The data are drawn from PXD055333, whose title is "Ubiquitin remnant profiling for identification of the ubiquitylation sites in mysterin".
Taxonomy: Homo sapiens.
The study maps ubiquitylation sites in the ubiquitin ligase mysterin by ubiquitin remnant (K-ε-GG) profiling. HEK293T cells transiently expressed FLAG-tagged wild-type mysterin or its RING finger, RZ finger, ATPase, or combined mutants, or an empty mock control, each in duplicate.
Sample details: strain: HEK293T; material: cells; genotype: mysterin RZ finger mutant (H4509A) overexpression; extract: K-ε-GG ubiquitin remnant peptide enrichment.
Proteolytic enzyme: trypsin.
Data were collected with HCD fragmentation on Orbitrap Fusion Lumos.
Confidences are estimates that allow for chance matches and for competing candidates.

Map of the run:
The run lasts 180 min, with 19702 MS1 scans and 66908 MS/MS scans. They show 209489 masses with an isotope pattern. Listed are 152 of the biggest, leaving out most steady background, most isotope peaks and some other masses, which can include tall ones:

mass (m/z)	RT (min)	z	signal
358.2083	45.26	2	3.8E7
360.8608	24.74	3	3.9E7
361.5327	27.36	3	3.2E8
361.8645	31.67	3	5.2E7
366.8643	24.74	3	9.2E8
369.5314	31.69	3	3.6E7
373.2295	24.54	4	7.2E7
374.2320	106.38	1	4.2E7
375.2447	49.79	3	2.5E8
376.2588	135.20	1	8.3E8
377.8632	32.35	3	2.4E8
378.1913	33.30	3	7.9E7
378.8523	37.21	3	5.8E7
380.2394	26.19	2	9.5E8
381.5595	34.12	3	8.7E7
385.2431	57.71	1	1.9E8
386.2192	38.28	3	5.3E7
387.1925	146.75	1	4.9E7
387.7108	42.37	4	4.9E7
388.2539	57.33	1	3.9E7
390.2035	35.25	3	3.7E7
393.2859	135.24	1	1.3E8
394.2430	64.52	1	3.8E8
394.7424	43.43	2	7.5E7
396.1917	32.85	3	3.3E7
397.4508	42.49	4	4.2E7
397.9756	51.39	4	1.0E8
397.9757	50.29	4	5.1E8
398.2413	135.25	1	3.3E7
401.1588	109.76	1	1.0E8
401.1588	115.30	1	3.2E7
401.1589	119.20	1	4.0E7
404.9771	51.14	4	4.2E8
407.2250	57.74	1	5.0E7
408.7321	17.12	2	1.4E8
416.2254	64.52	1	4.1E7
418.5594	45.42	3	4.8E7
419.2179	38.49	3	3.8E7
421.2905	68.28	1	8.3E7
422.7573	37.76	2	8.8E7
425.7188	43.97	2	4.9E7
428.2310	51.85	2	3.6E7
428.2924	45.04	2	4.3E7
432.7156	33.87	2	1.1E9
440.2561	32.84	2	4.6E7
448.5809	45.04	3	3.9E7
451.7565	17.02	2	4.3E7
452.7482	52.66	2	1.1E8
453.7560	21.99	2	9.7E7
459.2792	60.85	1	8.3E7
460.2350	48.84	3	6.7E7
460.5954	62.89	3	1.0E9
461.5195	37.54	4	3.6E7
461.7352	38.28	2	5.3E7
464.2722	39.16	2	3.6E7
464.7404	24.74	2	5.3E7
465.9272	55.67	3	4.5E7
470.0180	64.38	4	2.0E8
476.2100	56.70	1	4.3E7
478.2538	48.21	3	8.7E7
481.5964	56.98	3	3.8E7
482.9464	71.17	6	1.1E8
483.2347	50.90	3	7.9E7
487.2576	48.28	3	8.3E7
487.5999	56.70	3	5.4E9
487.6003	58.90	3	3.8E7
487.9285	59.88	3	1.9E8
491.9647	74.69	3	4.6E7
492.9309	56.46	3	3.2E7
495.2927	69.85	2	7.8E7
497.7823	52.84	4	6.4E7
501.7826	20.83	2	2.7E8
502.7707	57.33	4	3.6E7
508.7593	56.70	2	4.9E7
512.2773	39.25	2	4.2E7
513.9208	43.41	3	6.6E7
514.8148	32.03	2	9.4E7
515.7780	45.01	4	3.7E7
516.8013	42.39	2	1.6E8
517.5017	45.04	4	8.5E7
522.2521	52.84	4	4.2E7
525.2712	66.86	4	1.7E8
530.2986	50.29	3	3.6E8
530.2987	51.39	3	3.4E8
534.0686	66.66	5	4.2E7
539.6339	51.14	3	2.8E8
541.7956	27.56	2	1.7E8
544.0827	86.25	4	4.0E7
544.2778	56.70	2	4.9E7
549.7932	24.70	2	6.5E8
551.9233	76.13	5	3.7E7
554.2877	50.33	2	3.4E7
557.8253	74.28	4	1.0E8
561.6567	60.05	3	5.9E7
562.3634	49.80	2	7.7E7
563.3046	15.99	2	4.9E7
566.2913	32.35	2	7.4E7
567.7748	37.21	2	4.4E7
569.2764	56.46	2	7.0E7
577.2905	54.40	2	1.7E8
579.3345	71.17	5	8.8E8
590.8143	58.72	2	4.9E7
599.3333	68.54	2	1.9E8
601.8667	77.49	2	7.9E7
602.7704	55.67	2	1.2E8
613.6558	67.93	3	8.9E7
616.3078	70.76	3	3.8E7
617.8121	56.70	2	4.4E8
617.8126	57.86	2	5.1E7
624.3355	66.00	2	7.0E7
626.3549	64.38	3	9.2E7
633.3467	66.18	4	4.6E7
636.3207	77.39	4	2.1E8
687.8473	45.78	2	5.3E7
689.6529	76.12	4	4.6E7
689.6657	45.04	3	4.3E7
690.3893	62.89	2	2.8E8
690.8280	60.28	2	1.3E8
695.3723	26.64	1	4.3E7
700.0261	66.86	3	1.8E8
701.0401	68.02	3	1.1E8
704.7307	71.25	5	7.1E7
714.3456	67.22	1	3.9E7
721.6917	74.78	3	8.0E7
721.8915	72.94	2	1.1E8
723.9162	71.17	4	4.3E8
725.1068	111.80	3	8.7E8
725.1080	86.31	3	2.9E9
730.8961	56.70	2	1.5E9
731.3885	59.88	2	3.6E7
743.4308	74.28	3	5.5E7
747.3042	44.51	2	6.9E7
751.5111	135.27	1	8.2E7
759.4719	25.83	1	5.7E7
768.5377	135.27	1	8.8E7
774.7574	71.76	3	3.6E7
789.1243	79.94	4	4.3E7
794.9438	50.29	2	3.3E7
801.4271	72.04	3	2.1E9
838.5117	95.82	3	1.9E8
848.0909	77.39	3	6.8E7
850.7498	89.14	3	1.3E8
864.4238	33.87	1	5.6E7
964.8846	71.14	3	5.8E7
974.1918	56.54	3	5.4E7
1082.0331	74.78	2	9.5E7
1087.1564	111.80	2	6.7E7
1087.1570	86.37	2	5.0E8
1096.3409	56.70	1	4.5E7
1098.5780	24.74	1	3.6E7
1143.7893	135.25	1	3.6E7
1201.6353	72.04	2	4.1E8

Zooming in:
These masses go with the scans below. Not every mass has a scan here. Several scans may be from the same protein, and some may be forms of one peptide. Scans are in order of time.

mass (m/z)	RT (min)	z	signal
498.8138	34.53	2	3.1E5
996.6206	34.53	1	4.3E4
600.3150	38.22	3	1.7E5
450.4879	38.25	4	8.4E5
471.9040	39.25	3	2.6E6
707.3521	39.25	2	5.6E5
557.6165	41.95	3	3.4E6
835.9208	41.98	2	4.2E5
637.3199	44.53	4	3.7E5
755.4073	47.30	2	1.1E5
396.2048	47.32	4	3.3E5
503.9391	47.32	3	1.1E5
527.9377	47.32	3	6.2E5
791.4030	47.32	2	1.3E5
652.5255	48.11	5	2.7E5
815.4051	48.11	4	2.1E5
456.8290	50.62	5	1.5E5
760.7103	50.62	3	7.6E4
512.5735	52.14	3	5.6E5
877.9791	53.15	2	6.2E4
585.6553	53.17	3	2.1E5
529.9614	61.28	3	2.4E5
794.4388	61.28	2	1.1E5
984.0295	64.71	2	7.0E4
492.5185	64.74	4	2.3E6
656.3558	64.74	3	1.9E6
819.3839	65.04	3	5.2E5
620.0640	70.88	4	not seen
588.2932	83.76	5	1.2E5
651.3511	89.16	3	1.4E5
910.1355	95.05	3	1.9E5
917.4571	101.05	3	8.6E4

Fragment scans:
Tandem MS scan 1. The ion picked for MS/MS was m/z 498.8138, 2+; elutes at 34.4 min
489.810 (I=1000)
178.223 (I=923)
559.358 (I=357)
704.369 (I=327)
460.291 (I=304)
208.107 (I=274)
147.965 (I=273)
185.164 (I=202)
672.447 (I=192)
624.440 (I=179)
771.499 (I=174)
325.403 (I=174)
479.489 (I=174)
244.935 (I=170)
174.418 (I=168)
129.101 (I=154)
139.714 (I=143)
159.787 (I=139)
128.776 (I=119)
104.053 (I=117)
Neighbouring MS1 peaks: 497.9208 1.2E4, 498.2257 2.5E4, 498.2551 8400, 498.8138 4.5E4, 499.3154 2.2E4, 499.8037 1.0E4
Fragment assignments: precursor-H2O 2+ at 489.81, y4 at 559.36, y3 at 460.29, b2-H2O at 208.11, y5 at 672.45, y6 at 771.50, y1-H2O at 129.10
Rank 1: QPVIVK[GG]AK (prob. 0.90); or QPVIVKAK[GG] (prob. 0.10)
Source protein: Large ribosomal subunit protein uL15 (RPL27A, P46776)

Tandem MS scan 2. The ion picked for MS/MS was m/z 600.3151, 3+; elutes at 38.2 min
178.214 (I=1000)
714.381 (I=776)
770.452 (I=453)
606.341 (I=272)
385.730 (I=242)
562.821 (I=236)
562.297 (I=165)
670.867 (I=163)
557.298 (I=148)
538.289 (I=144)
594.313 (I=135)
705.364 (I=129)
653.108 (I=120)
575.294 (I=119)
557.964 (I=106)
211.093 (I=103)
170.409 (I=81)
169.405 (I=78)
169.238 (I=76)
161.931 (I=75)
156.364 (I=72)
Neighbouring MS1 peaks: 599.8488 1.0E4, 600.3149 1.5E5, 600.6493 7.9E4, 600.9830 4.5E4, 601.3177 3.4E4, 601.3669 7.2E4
Fragment assignments: y12 2+ at 714.38, y6 at 770.45, y10 2+ at 606.34, y6 2+ at 385.73, y9 2+ at 562.82, y11 2+ at 670.87, y13 3+ at 557.30, precursor-H2O 3+ at 594.31, y12-H2O 2+ at 705.36
Rank 1: [Acetyl]-SK[GG]SESPKEPEQLRK (prob. 0.90)
Source protein: Heterogeneous nuclear ribonucleoprotein A1 (HNRNPA1, P09651) (or a close relative)

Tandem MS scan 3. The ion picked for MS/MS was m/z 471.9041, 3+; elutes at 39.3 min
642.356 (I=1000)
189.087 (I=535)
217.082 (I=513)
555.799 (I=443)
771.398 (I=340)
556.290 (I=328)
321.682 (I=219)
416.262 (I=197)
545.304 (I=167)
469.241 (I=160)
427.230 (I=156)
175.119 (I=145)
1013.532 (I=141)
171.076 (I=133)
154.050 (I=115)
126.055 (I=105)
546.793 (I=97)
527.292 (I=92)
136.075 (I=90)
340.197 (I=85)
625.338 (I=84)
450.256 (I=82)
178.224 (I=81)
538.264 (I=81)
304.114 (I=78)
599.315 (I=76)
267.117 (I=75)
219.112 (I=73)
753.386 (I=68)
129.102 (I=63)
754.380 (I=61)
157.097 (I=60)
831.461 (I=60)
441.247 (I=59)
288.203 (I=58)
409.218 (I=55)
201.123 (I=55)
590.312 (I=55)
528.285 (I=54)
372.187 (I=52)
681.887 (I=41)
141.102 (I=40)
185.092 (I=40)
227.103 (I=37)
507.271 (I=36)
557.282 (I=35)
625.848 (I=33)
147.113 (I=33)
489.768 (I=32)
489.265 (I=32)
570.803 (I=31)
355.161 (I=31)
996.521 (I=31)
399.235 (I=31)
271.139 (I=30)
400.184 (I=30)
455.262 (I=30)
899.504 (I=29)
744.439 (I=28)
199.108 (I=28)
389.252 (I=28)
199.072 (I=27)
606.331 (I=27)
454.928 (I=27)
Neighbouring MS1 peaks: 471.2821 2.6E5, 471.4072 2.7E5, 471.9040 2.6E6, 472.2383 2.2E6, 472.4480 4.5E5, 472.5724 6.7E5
Fragment assignments: y5 at 642.36, a2 at 189.09, b2 at 217.08, y8 2+ at 555.80, y6 at 771.40, y5 2+ at 321.68, y3 at 416.26, y4 at 545.30, internal PK[GG]E at 469.24, internal SPK[GG] at 427.23, y1 at 175.12, y7 at 1013.53, y8-H2O 2+ at 546.79, y4-H2O at 527.29, internal PK[GG] at 340.20, b3 at 304.11, y9 2+ at 599.32, y6-H2O at 753.39, internal SP-CO at 157.10, y2 at 288.20, internal SPK[GG]-H2O at 409.22, y9-H2O 2+ at 590.31, internal K[GG]E at 372.19, internal SP at 185.09, internal EP at 227.10, y7 2+ at 507.27, internal PEQ at 355.16, y3-NH3 at 399.24, internal EP-CO at 199.11, b2-H2O at 199.07
Rank 1: SESPK[GG]EPEQLR (prob. 0.99)
Source protein: Heterogeneous nuclear ribonucleoprotein A1 (HNRNPA1, P09651) (or a close relative)

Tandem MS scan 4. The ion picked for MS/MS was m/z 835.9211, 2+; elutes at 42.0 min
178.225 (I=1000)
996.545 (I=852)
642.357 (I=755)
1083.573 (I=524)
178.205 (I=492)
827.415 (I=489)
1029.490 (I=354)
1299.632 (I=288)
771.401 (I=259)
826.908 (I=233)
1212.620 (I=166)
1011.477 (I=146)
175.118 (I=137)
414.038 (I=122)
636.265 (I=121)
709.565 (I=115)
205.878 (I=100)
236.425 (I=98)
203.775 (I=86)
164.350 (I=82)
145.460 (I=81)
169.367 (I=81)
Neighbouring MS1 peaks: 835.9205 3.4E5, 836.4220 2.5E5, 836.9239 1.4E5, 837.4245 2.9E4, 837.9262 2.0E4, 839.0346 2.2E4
Against scan 3, the neutral mass is about 257.14 Da heavier. Recurring here: that scan's y1, y5 and y6.
Fragment assignments: y8 at 996.55, y5 at 642.36, y9 at 1083.57, precursor-NH3 2+ at 827.42, b8 at 1029.49, y11 at 1299.63, y6 at 771.40, precursor-H2O 2+ at 826.91, y10 at 1212.62, b8-H2O at 1011.48, y1 at 175.12
Rank 1: [Acetyl]-SK[GG]SESPKEPEQLR (prob. 0.99)
Source protein: Heterogeneous nuclear ribonucleoprotein A1 (HNRNPA1, P09651) (or a close relative)

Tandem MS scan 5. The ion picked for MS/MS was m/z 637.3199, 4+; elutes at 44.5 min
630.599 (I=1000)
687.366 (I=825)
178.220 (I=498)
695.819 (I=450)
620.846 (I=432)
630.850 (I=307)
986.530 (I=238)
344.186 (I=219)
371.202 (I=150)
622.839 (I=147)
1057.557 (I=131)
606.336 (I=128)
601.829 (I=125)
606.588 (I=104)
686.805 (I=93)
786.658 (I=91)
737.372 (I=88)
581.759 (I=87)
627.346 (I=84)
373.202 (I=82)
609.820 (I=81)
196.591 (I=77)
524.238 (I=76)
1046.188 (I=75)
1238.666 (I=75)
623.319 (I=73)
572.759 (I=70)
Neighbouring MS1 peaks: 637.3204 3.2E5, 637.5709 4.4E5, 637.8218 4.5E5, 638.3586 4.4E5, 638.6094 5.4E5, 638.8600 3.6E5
Fragment assignments: y6 at 687.37, b11 2+ at 695.82, y8 at 986.53, y6 2+ at 344.19, internal AGK[GG] at 371.20, y9 at 1057.56, b11-H2O 2+ at 686.81, b9 2+ at 581.76, b9-H2O 2+ at 572.76
Rank 1: K[GG]ESKEEETSIDVAGK[GG]PNEVTK (prob. 0.20); or KESK[GG]EEETSIDVAGK[GG]PNEVTK (prob. 0.10)
Source protein: Monocarboxylate transporter 1 (SLC16A1, P53985), if the peptide is right

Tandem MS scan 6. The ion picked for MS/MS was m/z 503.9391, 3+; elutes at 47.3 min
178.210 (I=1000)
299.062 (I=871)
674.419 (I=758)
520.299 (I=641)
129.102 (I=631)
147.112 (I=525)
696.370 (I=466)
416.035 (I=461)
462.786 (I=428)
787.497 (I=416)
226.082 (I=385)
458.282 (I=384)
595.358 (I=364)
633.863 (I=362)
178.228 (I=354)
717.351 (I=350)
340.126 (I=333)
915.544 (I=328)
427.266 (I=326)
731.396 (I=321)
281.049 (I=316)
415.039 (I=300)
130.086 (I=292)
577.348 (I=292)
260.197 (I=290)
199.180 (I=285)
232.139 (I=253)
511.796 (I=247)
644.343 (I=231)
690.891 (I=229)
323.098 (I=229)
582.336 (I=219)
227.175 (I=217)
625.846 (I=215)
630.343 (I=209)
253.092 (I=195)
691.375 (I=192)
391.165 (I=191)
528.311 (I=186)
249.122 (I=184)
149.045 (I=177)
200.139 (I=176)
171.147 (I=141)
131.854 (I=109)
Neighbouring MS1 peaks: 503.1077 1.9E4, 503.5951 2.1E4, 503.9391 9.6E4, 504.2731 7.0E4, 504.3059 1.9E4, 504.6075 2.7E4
Fragment assignments: y5 at 674.42, y8 2+ at 520.30, y1-H2O at 129.10, y1 at 147.11, y7 2+ at 462.79, y6 at 787.50, b2-H2O at 226.08, y10 2+ at 633.86, b3-H2O at 340.13, internal K[GG]AI at 427.27, y1-NH3 at 130.09, y2 at 260.20, y11 2+ at 690.89
Rank 1: ENNIDHITK[GG]AIK (prob. 0.99)
Source protein: Acyl-CoA-binding domain-containing protein 6 (ACBD6, Q9BR61)

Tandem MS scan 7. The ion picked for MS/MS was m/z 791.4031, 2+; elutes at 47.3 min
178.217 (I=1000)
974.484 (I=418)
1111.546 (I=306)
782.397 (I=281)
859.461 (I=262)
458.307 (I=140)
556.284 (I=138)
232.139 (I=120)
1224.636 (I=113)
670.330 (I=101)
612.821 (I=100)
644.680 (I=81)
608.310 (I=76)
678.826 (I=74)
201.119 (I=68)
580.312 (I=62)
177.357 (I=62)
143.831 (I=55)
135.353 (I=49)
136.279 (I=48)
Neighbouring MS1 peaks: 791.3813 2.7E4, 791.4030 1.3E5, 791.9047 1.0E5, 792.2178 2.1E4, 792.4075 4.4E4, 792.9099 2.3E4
Fragment assignments: y9 at 974.48, y10 at 1111.55, precursor-H2O 2+ at 782.40, y8 at 859.46, y4 at 458.31, y10 2+ at 556.28, y2 at 232.14, y11 at 1224.64, y12 2+ at 670.33, y11 2+ at 612.82, b4 at 608.31
Rank 1: K[GG]DLHDANTDLIGR (prob. 0.99)
Source protein: Monocarboxylate transporter 1 (SLC16A1, P53985)

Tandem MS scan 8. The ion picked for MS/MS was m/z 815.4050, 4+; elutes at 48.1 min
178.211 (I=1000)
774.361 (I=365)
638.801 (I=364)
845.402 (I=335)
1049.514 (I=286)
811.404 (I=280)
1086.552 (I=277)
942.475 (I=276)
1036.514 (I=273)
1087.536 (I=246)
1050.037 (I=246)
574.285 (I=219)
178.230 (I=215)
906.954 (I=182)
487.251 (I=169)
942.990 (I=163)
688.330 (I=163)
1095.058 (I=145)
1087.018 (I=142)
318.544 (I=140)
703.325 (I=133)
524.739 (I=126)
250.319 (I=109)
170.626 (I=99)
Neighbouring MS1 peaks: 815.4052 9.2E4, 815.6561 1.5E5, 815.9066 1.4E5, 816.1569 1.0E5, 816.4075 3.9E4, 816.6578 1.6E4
Fragment assignments: y7 at 774.36, b11 2+ at 638.80, y8 at 845.40, y19 2+ at 1049.51, b20 2+ at 1086.55, y17 2+ at 942.48, y9 at 1087.54, y5 at 574.29, y16 2+ at 906.95, y4 at 487.25, b12 2+ at 688.33, y6 at 703.33, b9 2+ at 524.74
Rank 1: KESKEEETSIDVAGKPNEVTK[GG]AAESPDQK (prob. 0.85)
Source protein: Monocarboxylate transporter 1 (SLC16A1, P53985)

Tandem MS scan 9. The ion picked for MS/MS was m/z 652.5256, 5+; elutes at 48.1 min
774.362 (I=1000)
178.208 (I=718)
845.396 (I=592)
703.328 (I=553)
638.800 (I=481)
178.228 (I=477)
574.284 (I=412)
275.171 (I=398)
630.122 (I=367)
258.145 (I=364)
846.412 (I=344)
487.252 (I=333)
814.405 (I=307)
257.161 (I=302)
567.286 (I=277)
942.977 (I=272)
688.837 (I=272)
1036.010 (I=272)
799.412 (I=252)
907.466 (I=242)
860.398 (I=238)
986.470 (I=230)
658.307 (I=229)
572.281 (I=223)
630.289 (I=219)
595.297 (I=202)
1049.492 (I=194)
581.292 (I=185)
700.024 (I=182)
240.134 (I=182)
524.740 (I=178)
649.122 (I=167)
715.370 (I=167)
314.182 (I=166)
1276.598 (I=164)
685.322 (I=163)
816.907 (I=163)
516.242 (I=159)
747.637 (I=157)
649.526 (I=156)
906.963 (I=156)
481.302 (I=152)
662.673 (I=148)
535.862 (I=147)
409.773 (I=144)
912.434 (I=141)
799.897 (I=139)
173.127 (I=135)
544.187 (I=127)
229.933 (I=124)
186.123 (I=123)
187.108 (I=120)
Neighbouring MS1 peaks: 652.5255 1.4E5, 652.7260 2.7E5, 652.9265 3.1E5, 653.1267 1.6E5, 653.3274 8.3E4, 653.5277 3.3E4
Same neutral mass as scan 8, at another charge and at about the same time. Shared peaks include scan 8's b9 2+, b11 2+, y4, y5, y6, y7, y8 and y16 2+.
Fragment assignments: y7 at 774.36, y8 at 845.40, y6 at 703.33, b11 2+ at 638.80, y5 at 574.28, y2 at 275.17, b2 at 258.15, y4 at 487.25, y14 2+ at 814.41, y2-H2O at 257.16, b19 2+ at 1036.01, y16 2+ 13C at 907.47, b7 at 860.40, b18 2+ at 986.47, b10-H2O 2+ at 572.28, b11-NH3 2+ at 630.29, b10 2+ at 581.29, y19 3+ at 700.02, b2-H2O at 240.13, b9 2+ at 524.74, precursor-NH3 5+ at 649.12, internal K[GG]A at 314.18, b11 at 1276.60, y6-H2O at 685.32, y16 2+ at 906.96, internal GK at 186.12
Rank 1: KESKEEETSIDVAGKPNEVTK[GG]AAESPDQK (prob. 0.98)
Source protein: Monocarboxylate transporter 1 (SLC16A1, P53985)

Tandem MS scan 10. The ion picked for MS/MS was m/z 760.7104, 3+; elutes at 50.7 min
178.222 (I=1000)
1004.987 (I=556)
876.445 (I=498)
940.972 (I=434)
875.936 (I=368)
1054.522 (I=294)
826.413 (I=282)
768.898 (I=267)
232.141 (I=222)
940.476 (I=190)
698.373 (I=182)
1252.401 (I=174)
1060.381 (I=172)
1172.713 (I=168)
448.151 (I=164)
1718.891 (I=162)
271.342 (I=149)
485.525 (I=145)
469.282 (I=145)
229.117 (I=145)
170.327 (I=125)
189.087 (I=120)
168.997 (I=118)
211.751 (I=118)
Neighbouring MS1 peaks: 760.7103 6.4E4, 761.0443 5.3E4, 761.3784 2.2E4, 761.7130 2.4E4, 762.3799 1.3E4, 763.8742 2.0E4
Fragment assignments: y17 2+ at 1004.99, y15 2+ 13C at 876.45, y15 2+ at 875.94, y18 2+ at 1054.52, y14 2+ at 826.41, y13 2+ at 768.90, y2 at 232.14, y16 2+ at 940.48
Rank 1: ATVEEVDAAMNARPHK[GG]VDGR (prob. 0.90)
Source protein: Heterogeneous nuclear ribonucleoprotein A1 (HNRNPA1, P09651) (or a close relative)

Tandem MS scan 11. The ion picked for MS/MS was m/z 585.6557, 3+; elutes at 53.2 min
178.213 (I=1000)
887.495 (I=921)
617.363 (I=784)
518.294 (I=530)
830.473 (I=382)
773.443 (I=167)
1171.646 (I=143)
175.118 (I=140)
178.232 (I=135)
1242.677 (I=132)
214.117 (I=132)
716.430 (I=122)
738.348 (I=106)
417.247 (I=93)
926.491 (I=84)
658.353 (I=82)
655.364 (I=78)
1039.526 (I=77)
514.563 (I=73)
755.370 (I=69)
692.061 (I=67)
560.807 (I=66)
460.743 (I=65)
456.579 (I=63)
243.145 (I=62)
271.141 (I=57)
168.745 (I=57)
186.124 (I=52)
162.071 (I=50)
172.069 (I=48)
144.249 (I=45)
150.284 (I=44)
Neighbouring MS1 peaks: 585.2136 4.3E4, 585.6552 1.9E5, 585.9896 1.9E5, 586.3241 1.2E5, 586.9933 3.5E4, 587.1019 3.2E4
Fragment assignments: y9 at 887.50, y5 at 617.36, y4 at 518.29, y8 at 830.47, y7 at 773.44, y12 at 1171.65, y1 at 175.12, y13 at 1242.68, b2 at 214.12, y6 at 716.43, b7-NH3 at 738.35, y3 at 417.25, b11 at 1039.53, b7 at 755.37, a3 at 243.15, b3 at 271.14, a2 at 186.12
Rank 1: VNGK[GG]AGNLGGGVVTIER (prob. 0.99)
Source protein: Large ribosomal subunit protein eL22 (RPL22, P35268)

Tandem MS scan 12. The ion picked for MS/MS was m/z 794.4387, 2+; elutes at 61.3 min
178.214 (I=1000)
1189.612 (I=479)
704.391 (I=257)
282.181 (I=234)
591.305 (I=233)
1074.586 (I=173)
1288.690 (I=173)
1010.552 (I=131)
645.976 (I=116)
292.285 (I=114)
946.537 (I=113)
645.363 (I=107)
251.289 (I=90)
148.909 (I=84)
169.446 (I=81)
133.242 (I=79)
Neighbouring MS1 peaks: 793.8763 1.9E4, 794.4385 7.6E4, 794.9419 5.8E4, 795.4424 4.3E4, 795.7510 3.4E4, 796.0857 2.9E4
Fragment assignments: y9 at 1189.61, y6 at 704.39, b3-H2O at 282.18, y5 at 591.31, y8 at 1074.59, y10 at 1288.69, y7 at 946.54
Rank 1: LSVVDQK[GG]LSSEIR (prob. 0.99)
Source protein: Something about silencing protein 10 (UTP3, Q9NQZ2)

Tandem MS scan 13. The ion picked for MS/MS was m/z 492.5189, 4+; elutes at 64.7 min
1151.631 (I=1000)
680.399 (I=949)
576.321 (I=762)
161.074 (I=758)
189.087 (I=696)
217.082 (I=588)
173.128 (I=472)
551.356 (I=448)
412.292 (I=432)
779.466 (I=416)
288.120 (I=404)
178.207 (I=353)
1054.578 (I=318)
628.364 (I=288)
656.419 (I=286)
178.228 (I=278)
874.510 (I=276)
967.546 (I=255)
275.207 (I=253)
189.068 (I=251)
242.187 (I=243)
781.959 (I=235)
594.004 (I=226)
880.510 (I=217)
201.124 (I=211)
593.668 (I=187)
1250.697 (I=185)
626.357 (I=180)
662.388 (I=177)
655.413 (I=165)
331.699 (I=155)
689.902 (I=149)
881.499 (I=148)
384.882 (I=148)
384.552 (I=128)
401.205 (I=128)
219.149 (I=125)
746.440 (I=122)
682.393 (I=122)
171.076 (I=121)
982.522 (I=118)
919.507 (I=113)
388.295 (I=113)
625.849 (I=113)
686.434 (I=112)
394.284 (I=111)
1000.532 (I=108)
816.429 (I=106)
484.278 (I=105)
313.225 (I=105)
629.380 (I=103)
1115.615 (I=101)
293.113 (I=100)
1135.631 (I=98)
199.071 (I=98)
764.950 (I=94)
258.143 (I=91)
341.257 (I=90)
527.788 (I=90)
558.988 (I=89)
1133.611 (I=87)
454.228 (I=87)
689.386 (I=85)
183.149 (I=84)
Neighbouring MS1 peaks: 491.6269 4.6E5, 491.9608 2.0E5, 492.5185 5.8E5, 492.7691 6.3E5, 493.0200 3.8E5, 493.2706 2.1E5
Fragment assignments: y10 at 1151.63, y5 at 680.40, y10 2+ at 576.32, a2 at 161.07, internal ST at 189.09, internal SE at 217.08, internal TV-CO at 173.13, y4 at 551.36, internal ALKV at 412.29, y6 at 779.47, internal SEA at 288.12, y9 at 1054.58, y8 at 967.55, y2 at 275.21, b2 at 189.07, internal LK at 242.19, y14 2+ at 781.96, y16 3+ 13C at 594.00, y7 at 880.51, internal TV at 201.12, y16 3+ at 593.67, y11 at 1250.70, y5-H2O at 662.39, y5-H2O 2+ at 331.70, y12 2+ at 689.90, y10 3+ 13C at 384.88, y10 3+ at 384.55, internal SEAL at 401.21, y13 2+ at 746.44, internal ST-H2O at 171.08, y3 at 388.30, y11 2+ at 625.85, b8 at 816.43, y8 2+ at 484.28, internal ALK at 313.23, internal EY at 293.11, internal SE-H2O at 199.07, internal LKV at 341.26, y9 2+ at 527.79, y10-H2O at 1133.61
Rank 1: GMSEALKVPSSTVEYLKK (prob. 0.99)
Source protein: Mth938 domain-containing protein (AAMDC, Q9H7C9)

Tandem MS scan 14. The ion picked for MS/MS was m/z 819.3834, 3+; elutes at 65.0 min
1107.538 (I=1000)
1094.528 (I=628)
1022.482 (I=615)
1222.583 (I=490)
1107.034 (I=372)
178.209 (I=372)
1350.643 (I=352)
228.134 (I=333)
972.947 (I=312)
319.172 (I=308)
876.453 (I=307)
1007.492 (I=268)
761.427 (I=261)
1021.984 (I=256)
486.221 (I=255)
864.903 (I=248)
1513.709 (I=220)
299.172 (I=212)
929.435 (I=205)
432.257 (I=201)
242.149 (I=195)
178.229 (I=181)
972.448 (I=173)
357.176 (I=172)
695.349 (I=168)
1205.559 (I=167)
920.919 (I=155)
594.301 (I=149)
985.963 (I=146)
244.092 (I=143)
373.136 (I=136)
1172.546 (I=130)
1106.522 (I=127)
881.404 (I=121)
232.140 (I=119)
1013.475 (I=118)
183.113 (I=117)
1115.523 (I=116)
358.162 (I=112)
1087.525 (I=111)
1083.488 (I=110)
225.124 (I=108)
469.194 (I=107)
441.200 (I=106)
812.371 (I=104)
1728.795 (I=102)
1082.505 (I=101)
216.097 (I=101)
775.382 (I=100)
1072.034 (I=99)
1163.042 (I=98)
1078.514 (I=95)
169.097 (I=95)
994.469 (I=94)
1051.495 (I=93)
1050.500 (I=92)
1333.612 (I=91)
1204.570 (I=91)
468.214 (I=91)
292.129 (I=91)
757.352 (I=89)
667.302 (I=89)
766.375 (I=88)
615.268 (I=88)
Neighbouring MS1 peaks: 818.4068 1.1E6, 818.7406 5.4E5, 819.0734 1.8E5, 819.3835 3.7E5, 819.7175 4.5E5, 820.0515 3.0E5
Fragment assignments: y9 at 1094.53, y10 at 1222.58, y11 at 1350.64, b2 at 228.13, y3 at 319.17, y7 at 876.45, y8 at 1007.49, y6 at 761.43, b4 at 486.22, y14 2+ at 864.90, y12 at 1513.71, y4 at 432.26, b3 at 357.18, y10-NH3 at 1205.56, y16 2+ at 985.96, internal NE at 244.09, internal NEE at 373.14, y2 at 232.14, b4-NH3 at 469.19, y14 at 1728.80, internal SQ at 216.10, y11-NH3 at 1333.61, y10-H2O at 1204.57, b4-H2O at 468.21, internal QY at 292.13, y12 2+ at 757.35
Rank 1: INEELESQYQQSMDSK[GG]LSGR (prob. 0.99)
Source protein: Small acidic protein (SMAP, O00193)

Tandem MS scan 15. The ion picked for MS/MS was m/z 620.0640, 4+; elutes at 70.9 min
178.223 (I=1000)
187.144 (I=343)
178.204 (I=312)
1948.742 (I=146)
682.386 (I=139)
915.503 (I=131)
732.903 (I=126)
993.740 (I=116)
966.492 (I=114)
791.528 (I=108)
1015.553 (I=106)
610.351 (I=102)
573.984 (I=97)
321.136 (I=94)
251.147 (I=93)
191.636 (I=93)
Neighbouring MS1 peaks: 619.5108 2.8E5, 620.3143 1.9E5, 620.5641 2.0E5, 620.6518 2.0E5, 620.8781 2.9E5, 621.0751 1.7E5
Fragment assignments: -
Rank 1: no confident match

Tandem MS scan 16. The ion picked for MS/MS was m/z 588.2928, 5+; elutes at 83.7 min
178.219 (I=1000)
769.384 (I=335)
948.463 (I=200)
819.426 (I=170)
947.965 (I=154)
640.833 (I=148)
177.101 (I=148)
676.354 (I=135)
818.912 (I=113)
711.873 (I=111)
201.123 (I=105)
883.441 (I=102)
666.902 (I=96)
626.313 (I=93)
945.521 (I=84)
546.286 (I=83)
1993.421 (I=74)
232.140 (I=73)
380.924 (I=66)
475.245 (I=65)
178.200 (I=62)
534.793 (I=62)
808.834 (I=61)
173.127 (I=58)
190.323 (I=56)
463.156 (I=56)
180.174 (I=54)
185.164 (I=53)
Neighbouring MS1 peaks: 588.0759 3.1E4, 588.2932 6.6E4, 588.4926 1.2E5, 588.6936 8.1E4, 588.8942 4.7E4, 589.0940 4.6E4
Fragment assignments: y14 2+ at 769.38, y17 2+ 13C at 948.46, y17 2+ at 947.97, y11 2+ at 640.83, a2 at 177.10, y12 2+ at 676.35, y15 2+ at 818.91, y13 2+ at 711.87, y16 2+ at 883.44, y15 3+ at 546.29, y2 at 232.14
Rank 1: GFGFVTYATVEEVDAAMNARPHKVDGR (prob. 0.90)
Source protein: Heterogeneous nuclear ribonucleoprotein A1 (HNRNPA1, P09651) (or a close relative)

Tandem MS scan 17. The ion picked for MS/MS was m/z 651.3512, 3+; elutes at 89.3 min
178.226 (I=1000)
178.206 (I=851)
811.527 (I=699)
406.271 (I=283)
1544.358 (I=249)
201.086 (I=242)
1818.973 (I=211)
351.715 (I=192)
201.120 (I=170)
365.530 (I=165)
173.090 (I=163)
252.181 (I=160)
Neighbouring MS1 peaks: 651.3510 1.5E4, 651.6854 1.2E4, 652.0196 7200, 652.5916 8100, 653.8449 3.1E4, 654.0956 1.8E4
Fragment assignments: y7 at 811.53, y7 2+ at 406.27, b2 at 201.09, a2 at 173.09
Rank 1: AEAEK[GG]TFSYPLDLLLK (prob. 0.60)
Source protein: Trafficking protein particle complex subunit 4 (TRAPPC4, Q9Y296), if the peptide is right

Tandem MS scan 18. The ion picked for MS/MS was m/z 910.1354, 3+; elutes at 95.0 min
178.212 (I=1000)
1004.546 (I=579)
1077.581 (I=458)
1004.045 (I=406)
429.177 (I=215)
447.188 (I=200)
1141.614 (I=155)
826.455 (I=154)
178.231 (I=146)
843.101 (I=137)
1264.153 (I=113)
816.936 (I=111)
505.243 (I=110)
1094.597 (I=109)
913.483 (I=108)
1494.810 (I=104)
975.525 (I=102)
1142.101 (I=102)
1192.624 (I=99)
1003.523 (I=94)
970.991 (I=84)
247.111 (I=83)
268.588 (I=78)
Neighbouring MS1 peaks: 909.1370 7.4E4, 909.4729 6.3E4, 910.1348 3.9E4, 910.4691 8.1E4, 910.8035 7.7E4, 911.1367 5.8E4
Fragment assignments: y17 2+ 13C at 1004.55, y18 2+ at 1077.58, y17 2+ at 1004.05, b4-H2O at 429.18, b4 at 447.19, y19 2+ at 1141.61, y14-H2O 2+ at 816.94, y4 at 505.24, y9 at 1094.60, y13 at 1494.81, y16 2+ at 975.53
Rank 1: [Gln->pyro-Glu]-QAYTQFGGK[GG]RPFGVSLLYIGWDK (prob. 0.90)
Source protein: Proteasome subunit alpha type-4 (PSMA4, P25789)

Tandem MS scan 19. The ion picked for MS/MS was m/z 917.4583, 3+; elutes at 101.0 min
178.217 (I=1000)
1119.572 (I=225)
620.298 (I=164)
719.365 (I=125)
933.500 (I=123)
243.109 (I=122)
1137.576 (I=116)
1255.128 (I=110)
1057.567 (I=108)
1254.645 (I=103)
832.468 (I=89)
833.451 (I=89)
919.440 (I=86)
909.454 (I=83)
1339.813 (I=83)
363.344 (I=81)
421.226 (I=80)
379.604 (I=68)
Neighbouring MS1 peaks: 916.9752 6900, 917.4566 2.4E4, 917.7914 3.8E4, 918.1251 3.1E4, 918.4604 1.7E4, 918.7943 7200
Fragment assignments: y9 at 1119.57, y5 at 620.30, y6 at 719.37, y8 at 933.50, b2 at 243.11, y18 2+ at 1137.58, y17 2+ at 1057.57, y20 2+ at 1254.65, y7 at 832.47
Rank 1: NQSFC[Carbamidomethyl]PTVNLDK[GG]LWTLVSEQTR (prob. 0.90)
Source protein: Large ribosomal subunit protein uL15 (RPL27A, P46776)

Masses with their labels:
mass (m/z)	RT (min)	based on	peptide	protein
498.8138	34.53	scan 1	QPVIVK[GG]AK (site uncertain)	RPL27A
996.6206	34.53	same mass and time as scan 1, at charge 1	QPVIVK[GG]AK (site uncertain)	RPL27A
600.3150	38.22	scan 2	[Acetyl]-SK[GG]SESPKEPEQLRK	HNRNPA1 (or a close relative)
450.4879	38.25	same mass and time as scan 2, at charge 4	[Acetyl]-SK[GG]SESPKEPEQLRK	HNRNPA1 (or a close relative)
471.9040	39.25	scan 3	SESPK[GG]EPEQLR	HNRNPA1 (or a close relative)
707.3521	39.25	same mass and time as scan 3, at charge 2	SESPK[GG]EPEQLR	HNRNPA1 (or a close relative)
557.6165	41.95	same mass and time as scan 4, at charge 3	[Acetyl]-SK[GG]SESPKEPEQLR	HNRNPA1 (or a close relative)
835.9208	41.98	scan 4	[Acetyl]-SK[GG]SESPKEPEQLR	HNRNPA1 (or a close relative)
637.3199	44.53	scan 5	K[GG]ESKEEETSIDVAGK[GG]PNEVTK (only a guess)	SLC16A1, if the peptide is right
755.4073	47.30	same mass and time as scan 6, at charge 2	ENNIDHITK[GG]AIK	ACBD6
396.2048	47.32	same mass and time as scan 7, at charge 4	K[GG]DLHDANTDLIGR	SLC16A1
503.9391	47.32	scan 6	ENNIDHITK[GG]AIK	ACBD6
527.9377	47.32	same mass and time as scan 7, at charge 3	K[GG]DLHDANTDLIGR	SLC16A1
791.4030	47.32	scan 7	K[GG]DLHDANTDLIGR	SLC16A1
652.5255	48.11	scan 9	KESKEEETSIDVAGKPNEVTK[GG]AAESPDQK	SLC16A1
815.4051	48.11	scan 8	KESKEEETSIDVAGKPNEVTK[GG]AAESPDQK	SLC16A1
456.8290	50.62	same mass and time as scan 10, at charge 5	ATVEEVDAAMNARPHK[GG]VDGR	HNRNPA1 (or a close relative)
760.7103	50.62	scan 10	ATVEEVDAAMNARPHK[GG]VDGR	HNRNPA1 (or a close relative)
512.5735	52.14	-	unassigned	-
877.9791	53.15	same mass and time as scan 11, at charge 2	VNGK[GG]AGNLGGGVVTIER	RPL22
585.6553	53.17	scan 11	VNGK[GG]AGNLGGGVVTIER	RPL22
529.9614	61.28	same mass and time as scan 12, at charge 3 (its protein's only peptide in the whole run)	LSVVDQK[GG]LSSEIR	UTP3 (rests on one peptide)
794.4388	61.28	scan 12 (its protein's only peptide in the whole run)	LSVVDQK[GG]LSSEIR	UTP3 (rests on one peptide)
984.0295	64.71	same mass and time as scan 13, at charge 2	GMSEALKVPSSTVEYLKK	AAMDC
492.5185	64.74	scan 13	GMSEALKVPSSTVEYLKK	AAMDC
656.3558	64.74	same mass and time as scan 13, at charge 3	GMSEALKVPSSTVEYLKK	AAMDC
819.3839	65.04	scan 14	INEELESQYQQSMDSK[GG]LSGR	SMAP
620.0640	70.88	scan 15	unassigned	-
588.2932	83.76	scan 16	GFGFVTYATVEEVDAAMNARPHKVDGR	HNRNPA1 (or a close relative)
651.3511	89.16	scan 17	AEAEK[GG]TFSYPLDLLLK (uncertain)	TRAPPC4, if the peptide is right
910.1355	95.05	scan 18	[Gln->pyro-Glu]-QAYTQFGGK[GG]RPFGVSLLYIGWDK	PSMA4
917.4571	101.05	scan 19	NQSFC[Carbamidomethyl]PTVNLDK[GG]LWTLVSEQTR	RPL27A

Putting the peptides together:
- Scans 1 and 19: 2 peptides of Large ribosomal subunit protein uL15 (RPL27A, P46776). These scans cover residues 66-87 and 120-127 of its 148 residues.
- Scans 2, 3, 4, 10 and 16: 5 peptides of Heterogeneous nuclear ribonucleoprotein A1 (HNRNPA1, P09651). These scans cover residues 2-15 and 56-82 of its 372 residues. Each could also come from a close relative.
- Scans 7, 8 and 9: 2 peptides of Monocarboxylate transporter 1 (SLC16A1, P53985). These scans cover residues 224-236 and 459-487 of its 500 residues. Scan 5 may belong here too.